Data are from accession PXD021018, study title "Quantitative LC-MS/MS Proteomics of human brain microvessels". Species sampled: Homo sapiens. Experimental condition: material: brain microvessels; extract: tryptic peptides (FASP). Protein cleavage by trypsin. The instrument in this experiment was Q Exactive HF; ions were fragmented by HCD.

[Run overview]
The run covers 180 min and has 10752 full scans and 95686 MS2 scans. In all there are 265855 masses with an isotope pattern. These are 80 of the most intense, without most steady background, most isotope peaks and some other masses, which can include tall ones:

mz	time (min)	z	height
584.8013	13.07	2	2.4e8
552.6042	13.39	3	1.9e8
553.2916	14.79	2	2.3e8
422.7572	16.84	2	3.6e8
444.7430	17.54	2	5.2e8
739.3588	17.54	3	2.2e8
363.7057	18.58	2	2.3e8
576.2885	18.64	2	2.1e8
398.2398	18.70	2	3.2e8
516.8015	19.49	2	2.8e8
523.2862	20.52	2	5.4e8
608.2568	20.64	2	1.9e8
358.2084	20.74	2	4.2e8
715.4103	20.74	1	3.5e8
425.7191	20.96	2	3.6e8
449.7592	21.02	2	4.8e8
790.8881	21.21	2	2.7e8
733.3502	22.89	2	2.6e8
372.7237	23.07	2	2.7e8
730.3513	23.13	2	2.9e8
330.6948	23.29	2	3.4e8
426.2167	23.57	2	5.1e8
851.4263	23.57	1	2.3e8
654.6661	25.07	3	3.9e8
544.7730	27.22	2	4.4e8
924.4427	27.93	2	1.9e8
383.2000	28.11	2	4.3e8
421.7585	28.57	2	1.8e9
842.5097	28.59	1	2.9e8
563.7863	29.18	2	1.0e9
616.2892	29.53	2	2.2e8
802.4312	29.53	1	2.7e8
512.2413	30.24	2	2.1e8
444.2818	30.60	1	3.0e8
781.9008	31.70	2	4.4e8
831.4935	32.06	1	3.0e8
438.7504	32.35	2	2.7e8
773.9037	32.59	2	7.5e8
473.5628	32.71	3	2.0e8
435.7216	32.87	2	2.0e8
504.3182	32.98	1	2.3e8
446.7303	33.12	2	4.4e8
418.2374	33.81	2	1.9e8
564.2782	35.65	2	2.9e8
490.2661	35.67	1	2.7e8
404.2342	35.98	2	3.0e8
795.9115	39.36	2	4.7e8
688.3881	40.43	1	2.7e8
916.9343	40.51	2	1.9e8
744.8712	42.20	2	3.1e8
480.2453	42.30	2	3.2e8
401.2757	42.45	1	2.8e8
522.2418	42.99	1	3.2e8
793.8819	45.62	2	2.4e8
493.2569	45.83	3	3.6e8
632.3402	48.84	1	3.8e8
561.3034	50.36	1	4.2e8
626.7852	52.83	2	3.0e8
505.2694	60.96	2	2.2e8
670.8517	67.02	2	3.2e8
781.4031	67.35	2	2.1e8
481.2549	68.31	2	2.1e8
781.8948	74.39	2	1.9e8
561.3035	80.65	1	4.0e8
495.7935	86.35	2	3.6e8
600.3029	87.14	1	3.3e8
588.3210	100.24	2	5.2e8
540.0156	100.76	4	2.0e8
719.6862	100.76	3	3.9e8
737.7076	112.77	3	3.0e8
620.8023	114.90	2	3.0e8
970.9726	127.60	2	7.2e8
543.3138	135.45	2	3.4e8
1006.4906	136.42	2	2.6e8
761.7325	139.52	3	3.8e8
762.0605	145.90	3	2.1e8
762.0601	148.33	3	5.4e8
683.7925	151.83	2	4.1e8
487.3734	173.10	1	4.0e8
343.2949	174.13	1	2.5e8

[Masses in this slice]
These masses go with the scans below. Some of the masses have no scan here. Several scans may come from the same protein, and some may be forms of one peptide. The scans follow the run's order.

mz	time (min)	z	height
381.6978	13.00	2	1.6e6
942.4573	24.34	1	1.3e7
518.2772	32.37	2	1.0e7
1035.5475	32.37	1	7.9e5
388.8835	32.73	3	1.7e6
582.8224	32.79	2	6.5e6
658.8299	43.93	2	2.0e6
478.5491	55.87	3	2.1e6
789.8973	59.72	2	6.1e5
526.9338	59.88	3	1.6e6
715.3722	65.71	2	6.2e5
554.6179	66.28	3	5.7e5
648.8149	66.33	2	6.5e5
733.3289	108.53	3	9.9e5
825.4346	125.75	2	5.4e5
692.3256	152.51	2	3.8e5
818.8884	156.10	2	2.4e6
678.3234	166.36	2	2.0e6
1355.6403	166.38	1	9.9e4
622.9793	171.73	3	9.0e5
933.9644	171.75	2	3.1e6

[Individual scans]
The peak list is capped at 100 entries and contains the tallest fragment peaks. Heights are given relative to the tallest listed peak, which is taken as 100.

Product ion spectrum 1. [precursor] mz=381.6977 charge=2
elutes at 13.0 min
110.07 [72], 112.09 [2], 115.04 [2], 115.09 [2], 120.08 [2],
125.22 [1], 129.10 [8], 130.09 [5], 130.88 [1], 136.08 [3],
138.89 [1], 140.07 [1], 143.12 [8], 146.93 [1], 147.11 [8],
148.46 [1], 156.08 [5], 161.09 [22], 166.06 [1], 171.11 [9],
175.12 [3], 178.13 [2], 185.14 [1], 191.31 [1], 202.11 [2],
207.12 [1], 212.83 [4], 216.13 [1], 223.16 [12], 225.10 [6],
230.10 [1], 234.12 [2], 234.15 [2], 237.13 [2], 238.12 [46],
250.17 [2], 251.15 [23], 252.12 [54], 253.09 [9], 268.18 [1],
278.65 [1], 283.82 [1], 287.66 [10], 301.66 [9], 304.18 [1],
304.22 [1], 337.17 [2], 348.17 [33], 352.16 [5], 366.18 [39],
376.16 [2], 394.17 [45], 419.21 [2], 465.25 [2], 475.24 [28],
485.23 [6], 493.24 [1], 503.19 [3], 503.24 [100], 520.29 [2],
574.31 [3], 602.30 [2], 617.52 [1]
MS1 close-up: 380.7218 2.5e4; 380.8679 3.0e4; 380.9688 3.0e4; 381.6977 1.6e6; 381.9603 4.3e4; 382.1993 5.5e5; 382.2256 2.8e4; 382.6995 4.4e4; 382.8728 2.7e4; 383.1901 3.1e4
Ion assignments:
161.09 y(2) +AA
251.15 b(2) +HL
366.18 b(3) +D
503.24 b(4) +H
252.12 b(4)^2
602.30 b(5) +V
301.66 b(5)^2
337.17 b(6)^2 +A
348.17 b(3)-18
485.23 b(4)-18
223.16 a(2)
475.24 a(4)
574.31 a(5)
143.12 internal-VA-28
171.11 internal-VA
225.10 internal-DH-28
237.13 internal-HV
253.09 internal-DH
352.16 internal-DHV
465.25 internal-LDHV
110.07 immonium H
Candidate: HLDHVAA (prob. 90%)
Protein: Glycogen phosphorylase, brain form (PYGB, P11216)

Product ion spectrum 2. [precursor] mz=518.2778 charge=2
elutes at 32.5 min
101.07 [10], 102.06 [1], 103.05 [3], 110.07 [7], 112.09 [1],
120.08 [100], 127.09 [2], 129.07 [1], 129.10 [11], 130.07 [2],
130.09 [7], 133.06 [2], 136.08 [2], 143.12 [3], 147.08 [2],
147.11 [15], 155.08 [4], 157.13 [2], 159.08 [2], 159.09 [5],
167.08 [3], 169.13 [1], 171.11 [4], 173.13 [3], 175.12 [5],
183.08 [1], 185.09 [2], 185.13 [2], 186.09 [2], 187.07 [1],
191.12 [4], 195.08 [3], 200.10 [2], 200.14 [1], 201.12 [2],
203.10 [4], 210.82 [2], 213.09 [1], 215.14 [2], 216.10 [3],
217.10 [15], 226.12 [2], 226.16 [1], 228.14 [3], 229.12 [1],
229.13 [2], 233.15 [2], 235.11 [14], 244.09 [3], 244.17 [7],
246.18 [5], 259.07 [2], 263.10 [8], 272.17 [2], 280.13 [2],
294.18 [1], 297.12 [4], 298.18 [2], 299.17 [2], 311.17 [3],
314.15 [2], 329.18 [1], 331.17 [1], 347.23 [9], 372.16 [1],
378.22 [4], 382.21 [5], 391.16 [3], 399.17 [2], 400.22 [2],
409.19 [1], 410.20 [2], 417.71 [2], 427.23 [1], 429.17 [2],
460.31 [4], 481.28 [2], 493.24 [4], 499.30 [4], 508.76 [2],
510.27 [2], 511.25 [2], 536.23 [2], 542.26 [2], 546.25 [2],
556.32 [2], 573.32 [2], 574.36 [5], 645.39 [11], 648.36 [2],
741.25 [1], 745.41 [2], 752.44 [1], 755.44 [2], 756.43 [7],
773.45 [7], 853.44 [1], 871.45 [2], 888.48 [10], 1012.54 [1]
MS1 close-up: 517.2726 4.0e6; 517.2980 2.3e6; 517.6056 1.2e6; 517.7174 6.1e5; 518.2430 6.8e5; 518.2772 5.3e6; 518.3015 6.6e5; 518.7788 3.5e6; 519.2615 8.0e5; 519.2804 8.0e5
Ion assignments:
147.11 y(1) +K
246.18 y(2) +V
347.23 y(3) +T
460.31 y(4) +L
574.36 y(5) +N
645.39 y(6) +A
773.45 y(7) +Q
888.48 y(8) +D
263.10 b(2) +FD
391.16 b(3) +Q
129.10 y(1)-18
130.09 y(1)-17
755.44 y(7)-18
756.43 y(7)-17
378.22 y(7)-18^2
871.45 y(8)-17
235.11 a(2)
173.13 internal-TV-28
186.09 internal-AN
200.10 internal-QA
200.14 internal-NL-28
201.12 internal-TV
215.14 internal-LT
216.10 internal-DQ-28
228.14 internal-NL
244.09 internal-DQ
299.17 internal-ANL
311.17 internal-NLT-18
314.15 internal-QAN
329.18 internal-NLT
400.22 internal-ANLT
427.23 internal-QANL
429.17 internal-DQAN
101.07 immonium Q
120.08 immonium F
Candidate: FDQANLTVK (prob. 99%)
Protein: Galectin-1 (LGALS1, P09382)

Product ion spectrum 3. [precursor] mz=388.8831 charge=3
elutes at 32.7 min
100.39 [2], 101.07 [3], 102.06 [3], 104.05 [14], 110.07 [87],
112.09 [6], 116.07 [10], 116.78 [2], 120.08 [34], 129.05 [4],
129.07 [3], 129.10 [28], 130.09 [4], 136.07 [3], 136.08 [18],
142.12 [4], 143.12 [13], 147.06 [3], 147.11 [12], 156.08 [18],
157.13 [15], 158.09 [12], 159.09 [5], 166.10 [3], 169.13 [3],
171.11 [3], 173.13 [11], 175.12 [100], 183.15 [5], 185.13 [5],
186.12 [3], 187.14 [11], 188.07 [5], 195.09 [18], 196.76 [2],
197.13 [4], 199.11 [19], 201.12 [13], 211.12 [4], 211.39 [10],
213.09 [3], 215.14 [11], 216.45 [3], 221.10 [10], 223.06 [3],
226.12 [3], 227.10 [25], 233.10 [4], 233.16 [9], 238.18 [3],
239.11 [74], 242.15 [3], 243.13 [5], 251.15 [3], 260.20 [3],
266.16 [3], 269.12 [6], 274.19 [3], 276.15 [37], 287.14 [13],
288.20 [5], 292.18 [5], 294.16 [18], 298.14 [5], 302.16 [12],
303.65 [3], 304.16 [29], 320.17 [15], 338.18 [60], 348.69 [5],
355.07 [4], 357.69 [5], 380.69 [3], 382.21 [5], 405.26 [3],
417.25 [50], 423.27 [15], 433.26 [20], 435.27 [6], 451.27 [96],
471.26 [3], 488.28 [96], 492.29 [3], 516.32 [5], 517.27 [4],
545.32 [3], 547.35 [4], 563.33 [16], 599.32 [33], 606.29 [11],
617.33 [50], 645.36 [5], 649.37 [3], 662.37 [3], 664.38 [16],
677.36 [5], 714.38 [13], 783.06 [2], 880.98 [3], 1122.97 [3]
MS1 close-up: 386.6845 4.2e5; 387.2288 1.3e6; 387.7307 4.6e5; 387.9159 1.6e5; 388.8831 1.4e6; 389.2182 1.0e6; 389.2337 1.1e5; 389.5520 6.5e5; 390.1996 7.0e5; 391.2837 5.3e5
Ion assignments:
175.12 y(1) +R
304.16 y(2) +E
417.25 y(3) +L
488.28 y(4) +A
617.33 y(5) +E
714.38 y(6) +P
357.69 y(6)^2
239.11 b(2) +HT
338.18 b(3) +V
451.27 b(4) +L
677.36 b(6) +PE
158.09 y(1)-17
287.14 y(2)-17
471.26 y(4)-17
599.32 y(5)-18
348.69 y(6)-18^2
221.10 b(2)-18
320.17 b(3)-18
433.26 b(4)-18
211.12 a(2)
423.27 a(4)
649.37 a(6)
157.13 internal-AL-28
173.13 internal-TV-28
185.13 internal-AL
199.11 internal-PE-28
201.12 internal-TV
215.14 internal-LE-28
227.10 internal-PE
243.13 internal-LE
298.14 internal-PEA
102.06 immonium E
110.07 immonium H
112.09 immonium R-17
Candidate: HTVLPEALER (prob. 99%)
Protein: Glycogen phosphorylase, brain form (PYGB, P11216) (or a close relative)

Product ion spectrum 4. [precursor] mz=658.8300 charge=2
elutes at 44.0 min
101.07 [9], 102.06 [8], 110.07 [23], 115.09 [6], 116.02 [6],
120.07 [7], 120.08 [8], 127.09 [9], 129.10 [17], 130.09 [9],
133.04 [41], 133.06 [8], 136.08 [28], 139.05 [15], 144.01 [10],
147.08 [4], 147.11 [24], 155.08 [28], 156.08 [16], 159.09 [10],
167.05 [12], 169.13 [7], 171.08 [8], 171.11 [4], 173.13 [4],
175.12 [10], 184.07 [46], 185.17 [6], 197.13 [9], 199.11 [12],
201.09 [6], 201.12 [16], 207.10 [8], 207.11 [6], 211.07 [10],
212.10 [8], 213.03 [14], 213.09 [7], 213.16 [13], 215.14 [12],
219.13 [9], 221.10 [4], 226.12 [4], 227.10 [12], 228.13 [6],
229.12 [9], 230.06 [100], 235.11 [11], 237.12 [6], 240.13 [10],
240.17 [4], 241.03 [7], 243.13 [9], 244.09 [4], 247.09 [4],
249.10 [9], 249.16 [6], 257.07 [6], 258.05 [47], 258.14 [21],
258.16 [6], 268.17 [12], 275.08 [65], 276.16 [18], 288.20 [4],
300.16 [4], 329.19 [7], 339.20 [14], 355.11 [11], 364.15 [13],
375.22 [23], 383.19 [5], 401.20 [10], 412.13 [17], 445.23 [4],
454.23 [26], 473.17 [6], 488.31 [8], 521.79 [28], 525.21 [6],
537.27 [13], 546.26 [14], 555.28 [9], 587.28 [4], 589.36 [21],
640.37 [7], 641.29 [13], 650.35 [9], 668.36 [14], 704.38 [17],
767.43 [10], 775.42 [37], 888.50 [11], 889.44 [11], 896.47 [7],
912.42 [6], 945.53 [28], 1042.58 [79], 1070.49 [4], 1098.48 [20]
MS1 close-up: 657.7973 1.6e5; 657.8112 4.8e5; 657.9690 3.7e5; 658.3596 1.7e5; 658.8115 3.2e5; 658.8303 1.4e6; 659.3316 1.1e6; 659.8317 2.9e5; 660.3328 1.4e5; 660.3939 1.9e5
Ion assignments:
147.11 y(1) +K
276.16 y(2) +E
375.22 y(3) +V
488.31 y(4) +I
589.36 y(5) +T
704.38 y(6) +D
775.42 y(7) +A
888.50 y(8) +L
945.53 y(9) +G
1042.58 y(10) +P
521.79 y(10)^2
275.08 b(2) +C(+57.02)N
129.10 y(1)-18
130.09 y(1)-17
258.14 y(2)-18
257.07 b(2)-18
258.05 b(2)-17
355.11 b(3)-17
412.13 b(4)-17
525.21 b(5)-17
133.04 a(1)
247.09 a(2)
268.17 internal-PGL
300.16 internal-LAD
339.20 internal-PGLA
401.20 internal-LADT
454.23 internal-PGLAD
555.28 internal-PGLADT
102.06 immonium E
Candidate: C(+57.02)NPGLADTIVEK (prob. 99%)
Protein: Glycogen phosphorylase, brain form (PYGB, P11216)

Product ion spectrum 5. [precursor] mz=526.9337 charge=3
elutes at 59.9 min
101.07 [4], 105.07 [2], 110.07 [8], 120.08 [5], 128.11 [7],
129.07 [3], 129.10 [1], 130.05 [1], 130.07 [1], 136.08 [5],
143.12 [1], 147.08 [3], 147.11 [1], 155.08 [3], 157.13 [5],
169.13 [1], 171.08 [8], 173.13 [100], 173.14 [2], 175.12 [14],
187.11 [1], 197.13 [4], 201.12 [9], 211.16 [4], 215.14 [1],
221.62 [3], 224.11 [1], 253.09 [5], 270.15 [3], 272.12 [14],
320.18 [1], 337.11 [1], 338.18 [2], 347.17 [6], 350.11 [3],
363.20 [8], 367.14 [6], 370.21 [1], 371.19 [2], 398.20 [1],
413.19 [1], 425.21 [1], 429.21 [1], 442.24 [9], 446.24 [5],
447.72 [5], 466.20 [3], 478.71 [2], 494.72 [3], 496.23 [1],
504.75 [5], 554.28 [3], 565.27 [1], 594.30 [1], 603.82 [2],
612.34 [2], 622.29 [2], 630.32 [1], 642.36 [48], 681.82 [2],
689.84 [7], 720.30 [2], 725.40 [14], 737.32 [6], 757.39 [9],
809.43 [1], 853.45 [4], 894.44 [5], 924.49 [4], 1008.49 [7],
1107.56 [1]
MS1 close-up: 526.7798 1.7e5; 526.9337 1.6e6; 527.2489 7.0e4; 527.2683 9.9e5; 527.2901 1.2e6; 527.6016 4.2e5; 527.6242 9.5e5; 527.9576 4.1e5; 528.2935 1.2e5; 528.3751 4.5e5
Ion assignments:
175.12 y(1) +R
347.17 y(3) +GD
446.24 y(4) +V
642.36 y(6) +PV
757.39 y(7) +D
894.44 y(8) +H
447.72 y(8)^2
1008.49 y(9) +N
504.75 y(9)^2
1107.56 y(10) +V
554.28 y(10)^2
603.82 y(11)^2 +V
689.84 y(13)^2 +GD
201.12 b(2) +SI
429.21 y(4)-17
496.23 y(9)-17^2
173.13 a(2)
169.13 internal-PV-28
197.13 internal-PV
253.09 internal-HD
272.12 internal-GDV
367.14 internal-NHD
371.19 internal-GDVV
466.20 internal-VNHD
110.07 immonium H
Candidate: SIGDVVNHDPVVGDR (prob. 99%)
Protein: Glycogen phosphorylase, brain form (PYGB, P11216)

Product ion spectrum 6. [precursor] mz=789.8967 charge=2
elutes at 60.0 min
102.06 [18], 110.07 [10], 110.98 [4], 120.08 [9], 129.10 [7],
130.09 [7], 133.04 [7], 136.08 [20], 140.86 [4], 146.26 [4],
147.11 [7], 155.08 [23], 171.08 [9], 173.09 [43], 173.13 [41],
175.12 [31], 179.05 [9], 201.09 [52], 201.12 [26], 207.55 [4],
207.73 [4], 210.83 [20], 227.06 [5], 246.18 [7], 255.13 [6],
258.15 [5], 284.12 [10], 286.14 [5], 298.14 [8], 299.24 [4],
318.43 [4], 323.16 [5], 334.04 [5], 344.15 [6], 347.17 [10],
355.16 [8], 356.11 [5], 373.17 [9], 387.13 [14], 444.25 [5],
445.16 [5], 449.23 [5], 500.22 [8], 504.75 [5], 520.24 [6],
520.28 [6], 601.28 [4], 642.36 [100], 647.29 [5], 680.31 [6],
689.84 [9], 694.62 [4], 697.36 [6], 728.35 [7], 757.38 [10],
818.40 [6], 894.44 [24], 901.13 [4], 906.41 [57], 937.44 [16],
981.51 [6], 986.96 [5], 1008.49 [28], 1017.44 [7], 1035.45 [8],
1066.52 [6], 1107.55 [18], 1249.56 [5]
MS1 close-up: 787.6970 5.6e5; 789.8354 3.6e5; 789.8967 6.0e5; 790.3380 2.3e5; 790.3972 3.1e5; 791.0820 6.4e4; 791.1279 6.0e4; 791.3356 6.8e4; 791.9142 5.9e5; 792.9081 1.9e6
The same neutral mass as scan 5, at another charge and at about the same time. Recurring here: scan 5's y(3), y(6), y(7), y(8), y(9), y(9)^2, y(10) and y(13)^2.
Ion assignments:
175.12 y(1) +R
347.17 y(3) +GD
642.36 y(6) +PVV
757.38 y(7) +D
894.44 y(8) +H
1008.49 y(9) +N
504.75 y(9)^2
1107.55 y(10) +V
689.84 y(13)^2 +GDV
201.12 b(2) +SI
258.15 b(3) +G
373.17 b(4) +D
937.44 b(9)
355.16 b(4)-18
173.13 a(2)
286.14 internal-IGD
110.07 immonium H
Candidate: SIGDVVNHDPVVGDR (prob. 99%)
Protein: Glycogen phosphorylase, brain form (PYGB, P11216)

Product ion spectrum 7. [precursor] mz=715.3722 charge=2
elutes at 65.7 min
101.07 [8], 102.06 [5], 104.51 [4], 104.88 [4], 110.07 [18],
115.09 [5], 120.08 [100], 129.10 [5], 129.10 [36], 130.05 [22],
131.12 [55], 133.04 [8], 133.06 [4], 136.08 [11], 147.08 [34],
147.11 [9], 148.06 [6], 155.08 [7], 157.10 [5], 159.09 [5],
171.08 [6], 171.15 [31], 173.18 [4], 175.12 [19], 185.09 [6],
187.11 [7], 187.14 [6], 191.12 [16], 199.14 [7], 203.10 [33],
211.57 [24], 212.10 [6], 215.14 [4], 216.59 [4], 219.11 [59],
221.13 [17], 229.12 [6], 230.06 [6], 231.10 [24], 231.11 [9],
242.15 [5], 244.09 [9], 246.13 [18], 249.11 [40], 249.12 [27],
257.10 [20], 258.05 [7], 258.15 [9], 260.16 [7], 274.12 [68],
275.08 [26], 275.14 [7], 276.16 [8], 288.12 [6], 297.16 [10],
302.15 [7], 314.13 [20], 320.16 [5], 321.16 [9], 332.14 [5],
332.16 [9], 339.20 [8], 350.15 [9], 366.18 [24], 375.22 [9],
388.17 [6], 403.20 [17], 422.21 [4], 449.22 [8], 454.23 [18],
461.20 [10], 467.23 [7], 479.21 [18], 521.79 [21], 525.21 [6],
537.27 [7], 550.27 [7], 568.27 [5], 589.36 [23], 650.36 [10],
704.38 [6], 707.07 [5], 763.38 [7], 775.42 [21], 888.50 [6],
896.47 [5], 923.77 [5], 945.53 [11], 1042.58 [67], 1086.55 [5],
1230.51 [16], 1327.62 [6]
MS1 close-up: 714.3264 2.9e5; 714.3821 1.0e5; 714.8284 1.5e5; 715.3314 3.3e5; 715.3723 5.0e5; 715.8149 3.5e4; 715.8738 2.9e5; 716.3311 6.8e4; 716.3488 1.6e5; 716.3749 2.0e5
Compared with scan 4, the neutral mass is about 113.08 Da heavier. The peaks in common include that scan's y(3), y(5), y(6), y(7), y(8), y(9), y(10) and y(10)^2. Shifted by that mass: that scan's b(2) to 388.17 (b(3) here).
Ion assignments:
147.11 y(1) +K
276.16 y(2) +E
375.22 y(3) +V
589.36 y(5) +TI
704.38 y(6) +D
775.42 y(7) +A
888.50 y(8) +L
945.53 y(9) +G
1042.58 y(10) +P
521.79 y(10)^2
274.12 b(2) +LC(+57.02)
388.17 b(3) +N
129.10 y(1)-18
258.15 y(2)-18
525.21 b(5)-17
246.13 a(2)
242.15 internal-GLA
288.12 internal-ADT
339.20 internal-PGLA
454.23 internal-PGLAD
102.06 immonium E
133.04 immonium C(cam)
Candidate: LC(+57.02)NPGLADTIVEK (prob. 99%)
Protein: Glycogen phosphorylase, brain form (PYGB, P11216)

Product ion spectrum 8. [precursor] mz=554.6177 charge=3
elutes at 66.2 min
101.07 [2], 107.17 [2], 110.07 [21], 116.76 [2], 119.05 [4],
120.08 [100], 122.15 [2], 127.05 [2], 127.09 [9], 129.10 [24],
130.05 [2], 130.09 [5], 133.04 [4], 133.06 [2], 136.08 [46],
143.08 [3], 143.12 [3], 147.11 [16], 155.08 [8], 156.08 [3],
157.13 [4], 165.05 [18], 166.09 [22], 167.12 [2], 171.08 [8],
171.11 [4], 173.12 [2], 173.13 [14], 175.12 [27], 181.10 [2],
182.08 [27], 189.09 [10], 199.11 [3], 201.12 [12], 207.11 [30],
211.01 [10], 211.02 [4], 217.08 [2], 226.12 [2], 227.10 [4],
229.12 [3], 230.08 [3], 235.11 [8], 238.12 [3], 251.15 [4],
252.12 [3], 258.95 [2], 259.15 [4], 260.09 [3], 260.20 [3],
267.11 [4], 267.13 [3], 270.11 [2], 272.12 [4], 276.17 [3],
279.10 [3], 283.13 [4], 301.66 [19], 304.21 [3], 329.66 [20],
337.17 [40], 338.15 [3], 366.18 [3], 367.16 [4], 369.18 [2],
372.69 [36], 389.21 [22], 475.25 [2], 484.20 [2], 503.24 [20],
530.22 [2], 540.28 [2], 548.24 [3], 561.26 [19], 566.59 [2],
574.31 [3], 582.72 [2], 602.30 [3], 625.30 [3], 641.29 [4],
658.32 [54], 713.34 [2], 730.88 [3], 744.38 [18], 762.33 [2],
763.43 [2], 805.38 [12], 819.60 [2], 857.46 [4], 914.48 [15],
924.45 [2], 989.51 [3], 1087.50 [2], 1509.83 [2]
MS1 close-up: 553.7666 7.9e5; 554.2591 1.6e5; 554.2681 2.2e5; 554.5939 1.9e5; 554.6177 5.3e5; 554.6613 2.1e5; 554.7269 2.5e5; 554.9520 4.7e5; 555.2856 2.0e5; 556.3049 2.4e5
Against scan 1, the neutral mass is about 899.45 Da heavier. Shared peaks include that scan's b(2), b(3), b(4), b(4)^2, b(5), b(5)^2 and b(6)^2.
Ion assignments:
175.12 y(1) +R
389.21 y(3) +VD
561.26 y(5) +GD
658.32 y(6) +P
329.66 y(6)^2
805.38 y(7) +F
989.51 y(9) +AL
251.15 b(2) +HL
366.18 b(3) +D
503.24 b(4) +H
252.12 b(4)^2
602.30 b(5) +V
301.66 b(5)^2
337.17 b(6)^2 +A
744.38 b(7) +A
372.69 b(7)^2
857.46 b(8) +L
641.29 y(6)-17
574.31 a(5)
127.09 internal-PG-28
143.08 internal-AA
143.12 internal-VA-28
155.08 internal-PG
171.11 internal-VA
201.12 internal-LD-28
229.12 internal-LD
270.11 internal-PGD
272.12 internal-GDV
369.18 internal-PGDV
484.20 internal-PGDVD
110.07 immonium H
120.08 immonium F
Candidate: HLDHVAALFPGDVDR (prob. 99%)
Protein: Glycogen phosphorylase, brain form (PYGB, P11216)

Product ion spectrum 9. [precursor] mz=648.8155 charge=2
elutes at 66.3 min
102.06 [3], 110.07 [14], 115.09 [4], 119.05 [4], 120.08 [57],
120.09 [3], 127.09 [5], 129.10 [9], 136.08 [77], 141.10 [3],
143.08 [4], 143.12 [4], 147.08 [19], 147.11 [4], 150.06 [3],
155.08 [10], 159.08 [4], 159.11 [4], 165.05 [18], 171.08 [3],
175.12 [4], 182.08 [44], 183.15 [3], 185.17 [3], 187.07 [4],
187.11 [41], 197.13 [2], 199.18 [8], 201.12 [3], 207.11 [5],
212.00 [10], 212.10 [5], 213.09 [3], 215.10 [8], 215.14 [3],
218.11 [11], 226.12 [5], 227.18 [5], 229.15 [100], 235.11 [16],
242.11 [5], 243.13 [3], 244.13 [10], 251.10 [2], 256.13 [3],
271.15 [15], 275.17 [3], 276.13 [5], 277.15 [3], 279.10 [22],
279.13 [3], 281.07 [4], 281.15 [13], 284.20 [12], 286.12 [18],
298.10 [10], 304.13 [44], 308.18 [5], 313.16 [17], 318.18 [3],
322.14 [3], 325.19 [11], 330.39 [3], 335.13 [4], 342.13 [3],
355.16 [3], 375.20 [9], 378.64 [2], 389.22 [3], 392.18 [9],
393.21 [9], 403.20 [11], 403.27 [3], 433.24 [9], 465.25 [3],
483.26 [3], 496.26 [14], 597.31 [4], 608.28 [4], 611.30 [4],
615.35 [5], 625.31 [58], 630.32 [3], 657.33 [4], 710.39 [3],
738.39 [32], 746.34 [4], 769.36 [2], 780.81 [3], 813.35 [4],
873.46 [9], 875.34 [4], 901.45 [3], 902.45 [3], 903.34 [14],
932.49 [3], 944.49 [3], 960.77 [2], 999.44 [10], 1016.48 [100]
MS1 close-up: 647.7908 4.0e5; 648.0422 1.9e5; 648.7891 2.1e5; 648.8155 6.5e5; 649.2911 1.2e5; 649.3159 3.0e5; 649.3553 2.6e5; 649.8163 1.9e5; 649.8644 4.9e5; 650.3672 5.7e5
Ion assignments:
182.08 y(1) +Y
281.15 y(2) +V
271.15 b(2) +RN
496.26 b(4) +PQ
625.31 b(5) +E
313.16 b(5)^2
738.39 b(6) +L
901.45 b(7) +Y
1016.48 b(8) +D
608.28 b(5)-17
597.31 a(5)
710.39 a(6)
873.46 a(7)
355.16 internal-PQE
392.18 internal-LYD
746.34 internal-PQELYD
102.06 immonium E
136.08 immonium Y
902.45 b(7) iso1
Candidate: RNPQELYDVY (prob. 99%)
Protein: Neurocan core protein (NCAN, O14594)

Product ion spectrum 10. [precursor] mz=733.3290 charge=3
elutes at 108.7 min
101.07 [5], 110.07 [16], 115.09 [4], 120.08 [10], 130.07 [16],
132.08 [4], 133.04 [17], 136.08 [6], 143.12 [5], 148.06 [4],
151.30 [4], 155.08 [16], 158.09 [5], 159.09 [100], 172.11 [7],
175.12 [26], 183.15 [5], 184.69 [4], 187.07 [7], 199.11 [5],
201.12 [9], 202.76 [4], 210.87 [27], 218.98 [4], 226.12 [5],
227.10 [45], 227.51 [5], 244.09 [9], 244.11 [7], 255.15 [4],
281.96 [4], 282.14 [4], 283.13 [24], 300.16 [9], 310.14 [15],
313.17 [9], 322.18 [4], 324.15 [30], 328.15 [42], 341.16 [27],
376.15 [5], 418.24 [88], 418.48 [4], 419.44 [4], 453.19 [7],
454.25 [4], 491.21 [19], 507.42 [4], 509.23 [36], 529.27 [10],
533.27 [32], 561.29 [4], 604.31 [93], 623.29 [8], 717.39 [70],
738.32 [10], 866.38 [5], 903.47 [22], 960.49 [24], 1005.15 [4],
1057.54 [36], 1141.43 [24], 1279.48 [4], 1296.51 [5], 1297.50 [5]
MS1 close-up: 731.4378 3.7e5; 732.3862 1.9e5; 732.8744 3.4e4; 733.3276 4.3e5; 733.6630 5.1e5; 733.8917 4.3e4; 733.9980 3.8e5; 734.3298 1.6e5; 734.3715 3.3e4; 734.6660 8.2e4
Ion assignments:
175.12 y(1) +R
418.24 y(4) +GSV
533.27 y(5) +D
604.31 y(6) +A
717.39 y(7) +L
903.47 y(8) +W
960.49 y(9) +G
1057.54 y(10) +P
529.27 y(10)^2
324.15 b(2) +WH
453.19 b(3) +E
623.29 b(5) +GL
738.32 b(6) +D
866.38 b(7) +Q
1141.43 b(9) +C(+57.02)D
158.09 y(1)-17
172.11 y(3)-18^2
155.08 internal-PG
187.07 internal-EG
244.09 internal-DQ
244.11 internal-GW
282.14 internal-EGL-18
300.16 internal-EGL
341.16 internal-PGW
454.25 internal-PGWL
101.07 immonium Q
110.07 immonium H
133.04 immonium C(cam)
159.09 immonium W
Candidate: WHEGLDQC(+57.02)DPGWLADGSVR (prob. 99%)
Protein: Neurocan core protein (NCAN, O14594)

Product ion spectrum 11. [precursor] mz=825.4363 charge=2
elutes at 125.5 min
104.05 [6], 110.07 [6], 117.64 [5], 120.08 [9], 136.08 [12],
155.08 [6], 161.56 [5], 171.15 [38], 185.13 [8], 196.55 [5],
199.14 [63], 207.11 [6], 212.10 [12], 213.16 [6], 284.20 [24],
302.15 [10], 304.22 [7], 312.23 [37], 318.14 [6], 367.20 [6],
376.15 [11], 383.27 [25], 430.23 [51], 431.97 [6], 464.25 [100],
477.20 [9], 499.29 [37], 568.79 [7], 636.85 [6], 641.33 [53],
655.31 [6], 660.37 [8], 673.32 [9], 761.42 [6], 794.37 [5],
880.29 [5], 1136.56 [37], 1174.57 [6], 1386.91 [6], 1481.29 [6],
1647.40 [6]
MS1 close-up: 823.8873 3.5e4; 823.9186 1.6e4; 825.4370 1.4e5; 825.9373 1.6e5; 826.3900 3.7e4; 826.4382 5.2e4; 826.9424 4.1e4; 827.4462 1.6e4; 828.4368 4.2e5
Ion assignments:
367.20 y(3) +GYK
464.25 y(4) +P
660.37 y(6) +PV
761.42 y(7) +T
1136.56 y(10) +PYD
568.79 y(10)^2
199.14 b(2) +VV
312.23 b(3) +L
383.27 b(4) +A
171.15 a(2)
155.08 internal-PG
185.13 internal-LA
213.16 internal-VL
284.20 internal-VLA
318.14 internal-PGY
376.15 internal-PYD
477.20 internal-PYDT
673.32 internal-PYDTPV
104.05 immonium M
136.08 immonium Y
Candidate: VVLAMPYDTPVPGYK (prob. 99%)
Protein: Glycogen phosphorylase, brain form (PYGB, P11216)

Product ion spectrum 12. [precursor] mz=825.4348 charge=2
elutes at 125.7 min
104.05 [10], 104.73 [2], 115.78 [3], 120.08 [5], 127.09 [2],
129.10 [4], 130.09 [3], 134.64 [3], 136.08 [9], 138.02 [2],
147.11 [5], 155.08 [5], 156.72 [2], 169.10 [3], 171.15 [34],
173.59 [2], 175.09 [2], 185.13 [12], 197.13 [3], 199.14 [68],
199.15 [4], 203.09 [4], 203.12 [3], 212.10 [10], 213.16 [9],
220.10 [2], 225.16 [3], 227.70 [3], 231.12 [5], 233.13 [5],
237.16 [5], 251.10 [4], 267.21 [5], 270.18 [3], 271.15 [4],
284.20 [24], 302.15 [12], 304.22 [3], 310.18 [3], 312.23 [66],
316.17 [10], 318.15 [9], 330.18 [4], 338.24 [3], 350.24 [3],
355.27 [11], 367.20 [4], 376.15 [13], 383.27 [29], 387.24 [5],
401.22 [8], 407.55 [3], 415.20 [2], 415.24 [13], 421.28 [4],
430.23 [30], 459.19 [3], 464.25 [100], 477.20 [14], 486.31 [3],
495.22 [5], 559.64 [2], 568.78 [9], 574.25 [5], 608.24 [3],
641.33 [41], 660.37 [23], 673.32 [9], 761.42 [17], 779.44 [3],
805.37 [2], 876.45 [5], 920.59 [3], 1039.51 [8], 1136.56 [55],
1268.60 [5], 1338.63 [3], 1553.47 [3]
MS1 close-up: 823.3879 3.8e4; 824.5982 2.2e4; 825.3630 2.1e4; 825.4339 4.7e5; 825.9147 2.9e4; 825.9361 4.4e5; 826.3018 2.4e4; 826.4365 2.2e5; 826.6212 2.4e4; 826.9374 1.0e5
Same precursor as scan 11 and at about the same time. The peaks in common include that scan's b(3), b(4), y(3), y(4), y(6), y(7), y(10) and y(10)^2.
Ion assignments:
147.11 y(1) +K
310.18 y(2) +Y
367.20 y(3) +G
464.25 y(4) +P
660.37 y(6) +PV
761.42 y(7) +T
876.45 y(8) +D
1039.51 y(9) +Y
1136.56 y(10) +P
568.78 y(10)^2
1338.63 y(12) +AM
199.14 b(2) +VV
312.23 b(3) +L
383.27 b(4) +A
129.10 y(1)-18
130.09 y(1)-17
171.15 a(2)
355.27 a(4)
127.09 internal-PG-28
155.08 internal-PG
175.09 internal-AM-28
185.13 internal-LA
197.13 internal-PV
203.09 internal-AM
213.16 internal-VL
284.20 internal-VLA
316.17 internal-LAM
318.15 internal-PGY
376.15 internal-PYD
415.24 internal-VLAM
477.20 internal-PYDT
574.25 internal-PYDTP
673.32 internal-PYDTPV
104.05 immonium M
136.08 immonium Y
Candidate: VVLAMPYDTPVPGYK (prob. 99%)
Protein: Glycogen phosphorylase, brain form (PYGB, P11216)

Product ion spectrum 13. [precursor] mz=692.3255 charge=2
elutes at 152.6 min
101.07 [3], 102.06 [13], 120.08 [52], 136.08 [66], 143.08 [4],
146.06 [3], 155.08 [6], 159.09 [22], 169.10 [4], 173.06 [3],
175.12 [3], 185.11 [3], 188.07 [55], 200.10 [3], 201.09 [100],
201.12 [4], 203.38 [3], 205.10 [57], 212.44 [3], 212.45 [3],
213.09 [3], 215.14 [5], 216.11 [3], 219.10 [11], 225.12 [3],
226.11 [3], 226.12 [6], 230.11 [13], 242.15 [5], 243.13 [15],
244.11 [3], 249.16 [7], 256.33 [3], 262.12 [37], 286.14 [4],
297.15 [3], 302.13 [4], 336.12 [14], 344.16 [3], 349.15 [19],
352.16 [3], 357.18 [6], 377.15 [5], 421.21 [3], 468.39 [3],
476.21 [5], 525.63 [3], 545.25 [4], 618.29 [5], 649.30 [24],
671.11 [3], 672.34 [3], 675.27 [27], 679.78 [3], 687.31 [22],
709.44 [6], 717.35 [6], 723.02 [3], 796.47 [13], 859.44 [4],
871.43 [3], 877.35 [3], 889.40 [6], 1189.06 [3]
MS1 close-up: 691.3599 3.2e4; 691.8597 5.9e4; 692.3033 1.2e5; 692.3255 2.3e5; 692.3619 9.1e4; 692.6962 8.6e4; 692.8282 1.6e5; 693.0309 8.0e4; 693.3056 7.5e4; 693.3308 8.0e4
Ion assignments:
219.10 y(2) +EA
242.15 b(2) +LQ
357.18 b(3) +D
618.29 b(5) +FN
717.35 b(6) +V
889.40 b(8) +GD
201.09 y(2)-18
225.12 b(2)-17
336.12 internal-GDY
377.15 internal-DFN
476.21 internal-DFNV
101.07 immonium Q
102.06 immonium E
120.08 immonium F
136.08 immonium Y
Candidate: LQDFNVGDYIEA (prob. 99%)
Protein: Glycogen phosphorylase, brain form (PYGB, P11216)

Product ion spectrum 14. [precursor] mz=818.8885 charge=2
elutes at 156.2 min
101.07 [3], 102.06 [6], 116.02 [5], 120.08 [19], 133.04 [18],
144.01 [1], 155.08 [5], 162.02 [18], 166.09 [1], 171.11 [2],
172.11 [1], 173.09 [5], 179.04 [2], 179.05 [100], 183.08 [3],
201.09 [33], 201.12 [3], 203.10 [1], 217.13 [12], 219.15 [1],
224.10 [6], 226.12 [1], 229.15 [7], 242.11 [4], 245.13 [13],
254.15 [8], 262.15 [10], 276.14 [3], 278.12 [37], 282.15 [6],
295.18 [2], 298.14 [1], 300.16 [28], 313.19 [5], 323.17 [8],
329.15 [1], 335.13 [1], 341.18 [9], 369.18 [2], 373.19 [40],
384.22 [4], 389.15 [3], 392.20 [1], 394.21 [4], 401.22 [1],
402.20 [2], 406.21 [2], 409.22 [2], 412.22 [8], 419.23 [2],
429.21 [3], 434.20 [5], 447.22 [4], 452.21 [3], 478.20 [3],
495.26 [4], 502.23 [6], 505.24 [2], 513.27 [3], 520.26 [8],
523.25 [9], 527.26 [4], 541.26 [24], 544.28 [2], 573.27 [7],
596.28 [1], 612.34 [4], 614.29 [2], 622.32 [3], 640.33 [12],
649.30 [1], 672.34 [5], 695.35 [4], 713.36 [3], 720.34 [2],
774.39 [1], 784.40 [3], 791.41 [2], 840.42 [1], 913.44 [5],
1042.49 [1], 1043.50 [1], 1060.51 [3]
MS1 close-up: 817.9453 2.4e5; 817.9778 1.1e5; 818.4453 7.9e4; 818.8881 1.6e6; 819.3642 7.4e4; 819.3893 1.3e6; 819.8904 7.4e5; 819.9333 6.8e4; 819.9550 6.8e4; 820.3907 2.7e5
Ion assignments:
179.05 y(1) +C(+57.02)
278.12 y(2) +V
478.20 y(4) +AE
201.09 b(2) +EA
300.16 b(3) +V
447.22 b(4) +F
544.28 b(5) +P
1060.51 b(10)
389.15 y(3)-18
183.08 b(2)-18
282.15 b(3)-18
429.21 b(4)-18
1042.49 b(10)-18
102.06 a(1)
173.09 a(2)
419.23 a(4)
155.08 internal-PG
171.11 internal-AV
217.13 internal-FP-28
224.10 internal-PGS-18
226.12 internal-QP
242.11 internal-PGS
245.13 internal-FP
276.14 internal-FQ
341.18 internal-PGSV
373.19 internal-PFQ
392.20 internal-FPF
412.22 internal-PGSVA
520.26 internal-FPFQ
527.26 internal-PFQPG
541.26 internal-PGSVAE
614.29 internal-PFQPGS
101.07 immonium Q
120.08 immonium F
133.04 immonium C(cam)
1043.50 b(10)-18 iso1
Candidate: EAVFPFQPGSVAEVC(+57.02) (prob. 99%)
Protein: Galectin-1 (LGALS1, P09382)

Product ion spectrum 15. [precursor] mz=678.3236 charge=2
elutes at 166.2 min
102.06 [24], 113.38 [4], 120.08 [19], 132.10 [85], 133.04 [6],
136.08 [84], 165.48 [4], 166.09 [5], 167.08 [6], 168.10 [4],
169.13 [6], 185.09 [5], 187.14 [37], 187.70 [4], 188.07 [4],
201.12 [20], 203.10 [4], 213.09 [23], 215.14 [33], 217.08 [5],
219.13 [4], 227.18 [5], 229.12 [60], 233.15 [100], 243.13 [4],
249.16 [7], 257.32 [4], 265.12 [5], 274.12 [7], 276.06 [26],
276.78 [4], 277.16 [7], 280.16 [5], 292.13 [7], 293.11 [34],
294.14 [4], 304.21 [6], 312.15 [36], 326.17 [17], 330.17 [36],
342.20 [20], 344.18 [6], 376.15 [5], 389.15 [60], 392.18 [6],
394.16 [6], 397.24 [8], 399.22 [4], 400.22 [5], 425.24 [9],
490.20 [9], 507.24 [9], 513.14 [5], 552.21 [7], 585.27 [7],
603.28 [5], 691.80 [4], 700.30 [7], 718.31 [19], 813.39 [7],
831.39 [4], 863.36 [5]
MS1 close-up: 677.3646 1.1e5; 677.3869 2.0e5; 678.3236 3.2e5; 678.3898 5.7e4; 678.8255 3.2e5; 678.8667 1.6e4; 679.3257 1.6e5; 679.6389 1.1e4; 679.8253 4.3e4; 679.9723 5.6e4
Ion assignments:
132.10 y(1) +L
233.15 y(2) +T
229.12 b(2) +LD
330.17 b(3) +T
603.28 b(5) +LC(+57.02)
718.31 b(6) +D
831.39 b(7) +L
215.14 y(2)-18
344.18 y(3)-18
507.24 y(4)-18
312.15 b(3)-18
425.24 b(4)-18
585.27 b(5)-18
700.30 b(6)-18
813.39 b(7)-18
201.12 a(2)
217.08 internal-DT
249.16 internal-LY-28
265.12 internal-YE-28
274.12 internal-LC(+57.02)
276.06 internal-C(+57.02)D
277.16 internal-LY
293.11 internal-YE
376.15 internal-YET-18
389.15 internal-LC(+57.02)D
392.18 internal-DLY
394.16 internal-YET
490.20 internal-DTLC(+57.02)
552.21 internal-C(+57.02)DLY
102.06 immonium E
133.04 immonium C(cam)
136.08 immonium Y
Candidate: LDTLC(+57.02)DLYETL (prob. 99%)
Protein: Eukaryotic initiation factor 4A-I (EIF4A1, P60842) (or a close relative)

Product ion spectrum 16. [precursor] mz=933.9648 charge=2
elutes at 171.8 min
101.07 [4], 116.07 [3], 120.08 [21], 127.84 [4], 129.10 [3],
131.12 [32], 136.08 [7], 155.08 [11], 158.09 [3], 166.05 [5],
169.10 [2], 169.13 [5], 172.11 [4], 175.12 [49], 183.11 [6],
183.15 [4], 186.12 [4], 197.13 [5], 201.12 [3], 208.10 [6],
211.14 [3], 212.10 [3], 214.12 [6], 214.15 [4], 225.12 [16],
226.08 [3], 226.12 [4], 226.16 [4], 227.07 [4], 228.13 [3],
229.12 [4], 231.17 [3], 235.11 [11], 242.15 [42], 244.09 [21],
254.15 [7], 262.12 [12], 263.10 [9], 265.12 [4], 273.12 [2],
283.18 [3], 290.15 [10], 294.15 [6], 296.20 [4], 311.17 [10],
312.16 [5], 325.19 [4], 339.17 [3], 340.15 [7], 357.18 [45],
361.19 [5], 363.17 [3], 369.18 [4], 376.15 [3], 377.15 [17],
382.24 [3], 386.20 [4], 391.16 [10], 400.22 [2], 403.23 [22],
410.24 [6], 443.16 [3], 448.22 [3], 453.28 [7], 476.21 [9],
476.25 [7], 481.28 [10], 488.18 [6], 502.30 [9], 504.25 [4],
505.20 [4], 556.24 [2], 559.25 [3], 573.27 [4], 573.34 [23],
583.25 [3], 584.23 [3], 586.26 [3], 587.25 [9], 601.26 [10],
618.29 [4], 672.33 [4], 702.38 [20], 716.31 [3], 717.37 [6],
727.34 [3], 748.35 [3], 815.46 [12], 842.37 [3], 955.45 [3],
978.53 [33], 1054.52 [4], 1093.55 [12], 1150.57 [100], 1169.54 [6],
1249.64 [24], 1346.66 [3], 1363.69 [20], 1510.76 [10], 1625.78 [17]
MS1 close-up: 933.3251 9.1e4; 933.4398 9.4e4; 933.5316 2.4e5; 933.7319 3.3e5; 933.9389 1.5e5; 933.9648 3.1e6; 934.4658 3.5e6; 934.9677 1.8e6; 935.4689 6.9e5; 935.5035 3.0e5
Relative to scan 13, this peptide measures about 483.28 Da heavier. The peaks in common include that scan's b(2), b(3) and b(5). Shifted by that mass: that scan's y(2) to 702.38 (y(6) here).
Ion assignments:
175.12 y(1) +R
290.15 y(2) +D
403.23 y(3) +L
502.30 y(4) +V
573.34 y(5) +A
702.38 y(6) +E
815.46 y(7) +I
978.53 y(8) +Y
1093.55 y(9) +D
1150.57 y(10) +G
1249.64 y(11) +V
1363.69 y(12) +N
1510.76 y(13) +F
1625.78 y(14) +D
242.15 b(2) +LQ
357.18 b(3) +D
504.25 b(4) +F
618.29 b(5) +N
158.09 y(1)-17
273.12 y(2)-17
386.20 y(3)-17
1346.66 y(12)-17
225.12 b(2)-17
339.17 b(3)-18
340.15 b(3)-17
601.26 b(5)-17
214.15 a(2)
476.25 a(4)
186.12 internal-NV-28
201.12 internal-LD-28
214.12 internal-NV
229.12 internal-LD
235.11 internal-DF-28
244.09 internal-QD
262.12 internal-FN
263.10 internal-DF
361.19 internal-FNV
377.15 internal-DFN
391.16 internal-QDF
476.21 internal-DFNV
505.20 internal-QDFN
101.07 immonium Q
120.08 immonium F
136.08 immonium Y
Candidate: LQDFNVGDYIEAVLDR (prob. 99%)
Protein: Glycogen phosphorylase, brain form (PYGB, P11216)

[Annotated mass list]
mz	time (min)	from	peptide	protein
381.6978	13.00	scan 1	HLDHVAA	PYGB
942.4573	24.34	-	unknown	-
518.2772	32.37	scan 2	FDQANLTVK	LGALS1
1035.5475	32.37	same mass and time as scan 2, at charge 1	FDQANLTVK	LGALS1
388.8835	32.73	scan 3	HTVLPEALER	PYGB (or a close relative)
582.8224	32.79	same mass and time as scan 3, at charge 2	HTVLPEALER	PYGB (or a close relative)
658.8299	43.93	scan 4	C(+57.02)NPGLADTIVEK	PYGB
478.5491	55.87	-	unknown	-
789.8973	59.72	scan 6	SIGDVVNHDPVVGDR	PYGB
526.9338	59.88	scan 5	SIGDVVNHDPVVGDR	PYGB
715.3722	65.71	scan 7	LC(+57.02)NPGLADTIVEK	PYGB
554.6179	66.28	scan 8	HLDHVAALFPGDVDR	PYGB
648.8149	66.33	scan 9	RNPQELYDVY	NCAN
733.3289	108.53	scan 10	WHEGLDQC(+57.02)DPGWLADGSVR	NCAN
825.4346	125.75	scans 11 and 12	VVLAMPYDTPVPGYK	PYGB
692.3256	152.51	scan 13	LQDFNVGDYIEA	PYGB
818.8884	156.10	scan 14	EAVFPFQPGSVAEVC(+57.02)	LGALS1
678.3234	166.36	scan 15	LDTLC(+57.02)DLYETL	EIF4A1 (or a close relative)
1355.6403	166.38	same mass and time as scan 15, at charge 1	LDTLC(+57.02)DLYETL	EIF4A1 (or a close relative)
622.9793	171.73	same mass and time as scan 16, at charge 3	LQDFNVGDYIEAVLDR	PYGB
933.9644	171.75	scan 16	LQDFNVGDYIEAVLDR	PYGB

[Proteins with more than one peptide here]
- Scans 1, 3, 4, 5, 6, 7, 8, 11, 12, 13 and 16: 9 peptides of Glycogen phosphorylase, brain form (PYGB, P11216). These scans cover residues 221-235, 255-270, 378-387, 411-425, 495-507 and 626-640 of its 843 residues. 1 of the peptides could also come from a close relative.
- Scans 2 and 14: 2 peptides of Galectin-1 (LGALS1, P09382). These scans cover residues 75-89 and 92-100 of its 135 residues.
- Scans 9 and 10: 2 peptides of Neurocan core protein (NCAN, O14594). These scans cover residues 243-252 and 297-315 of its 1321 residues.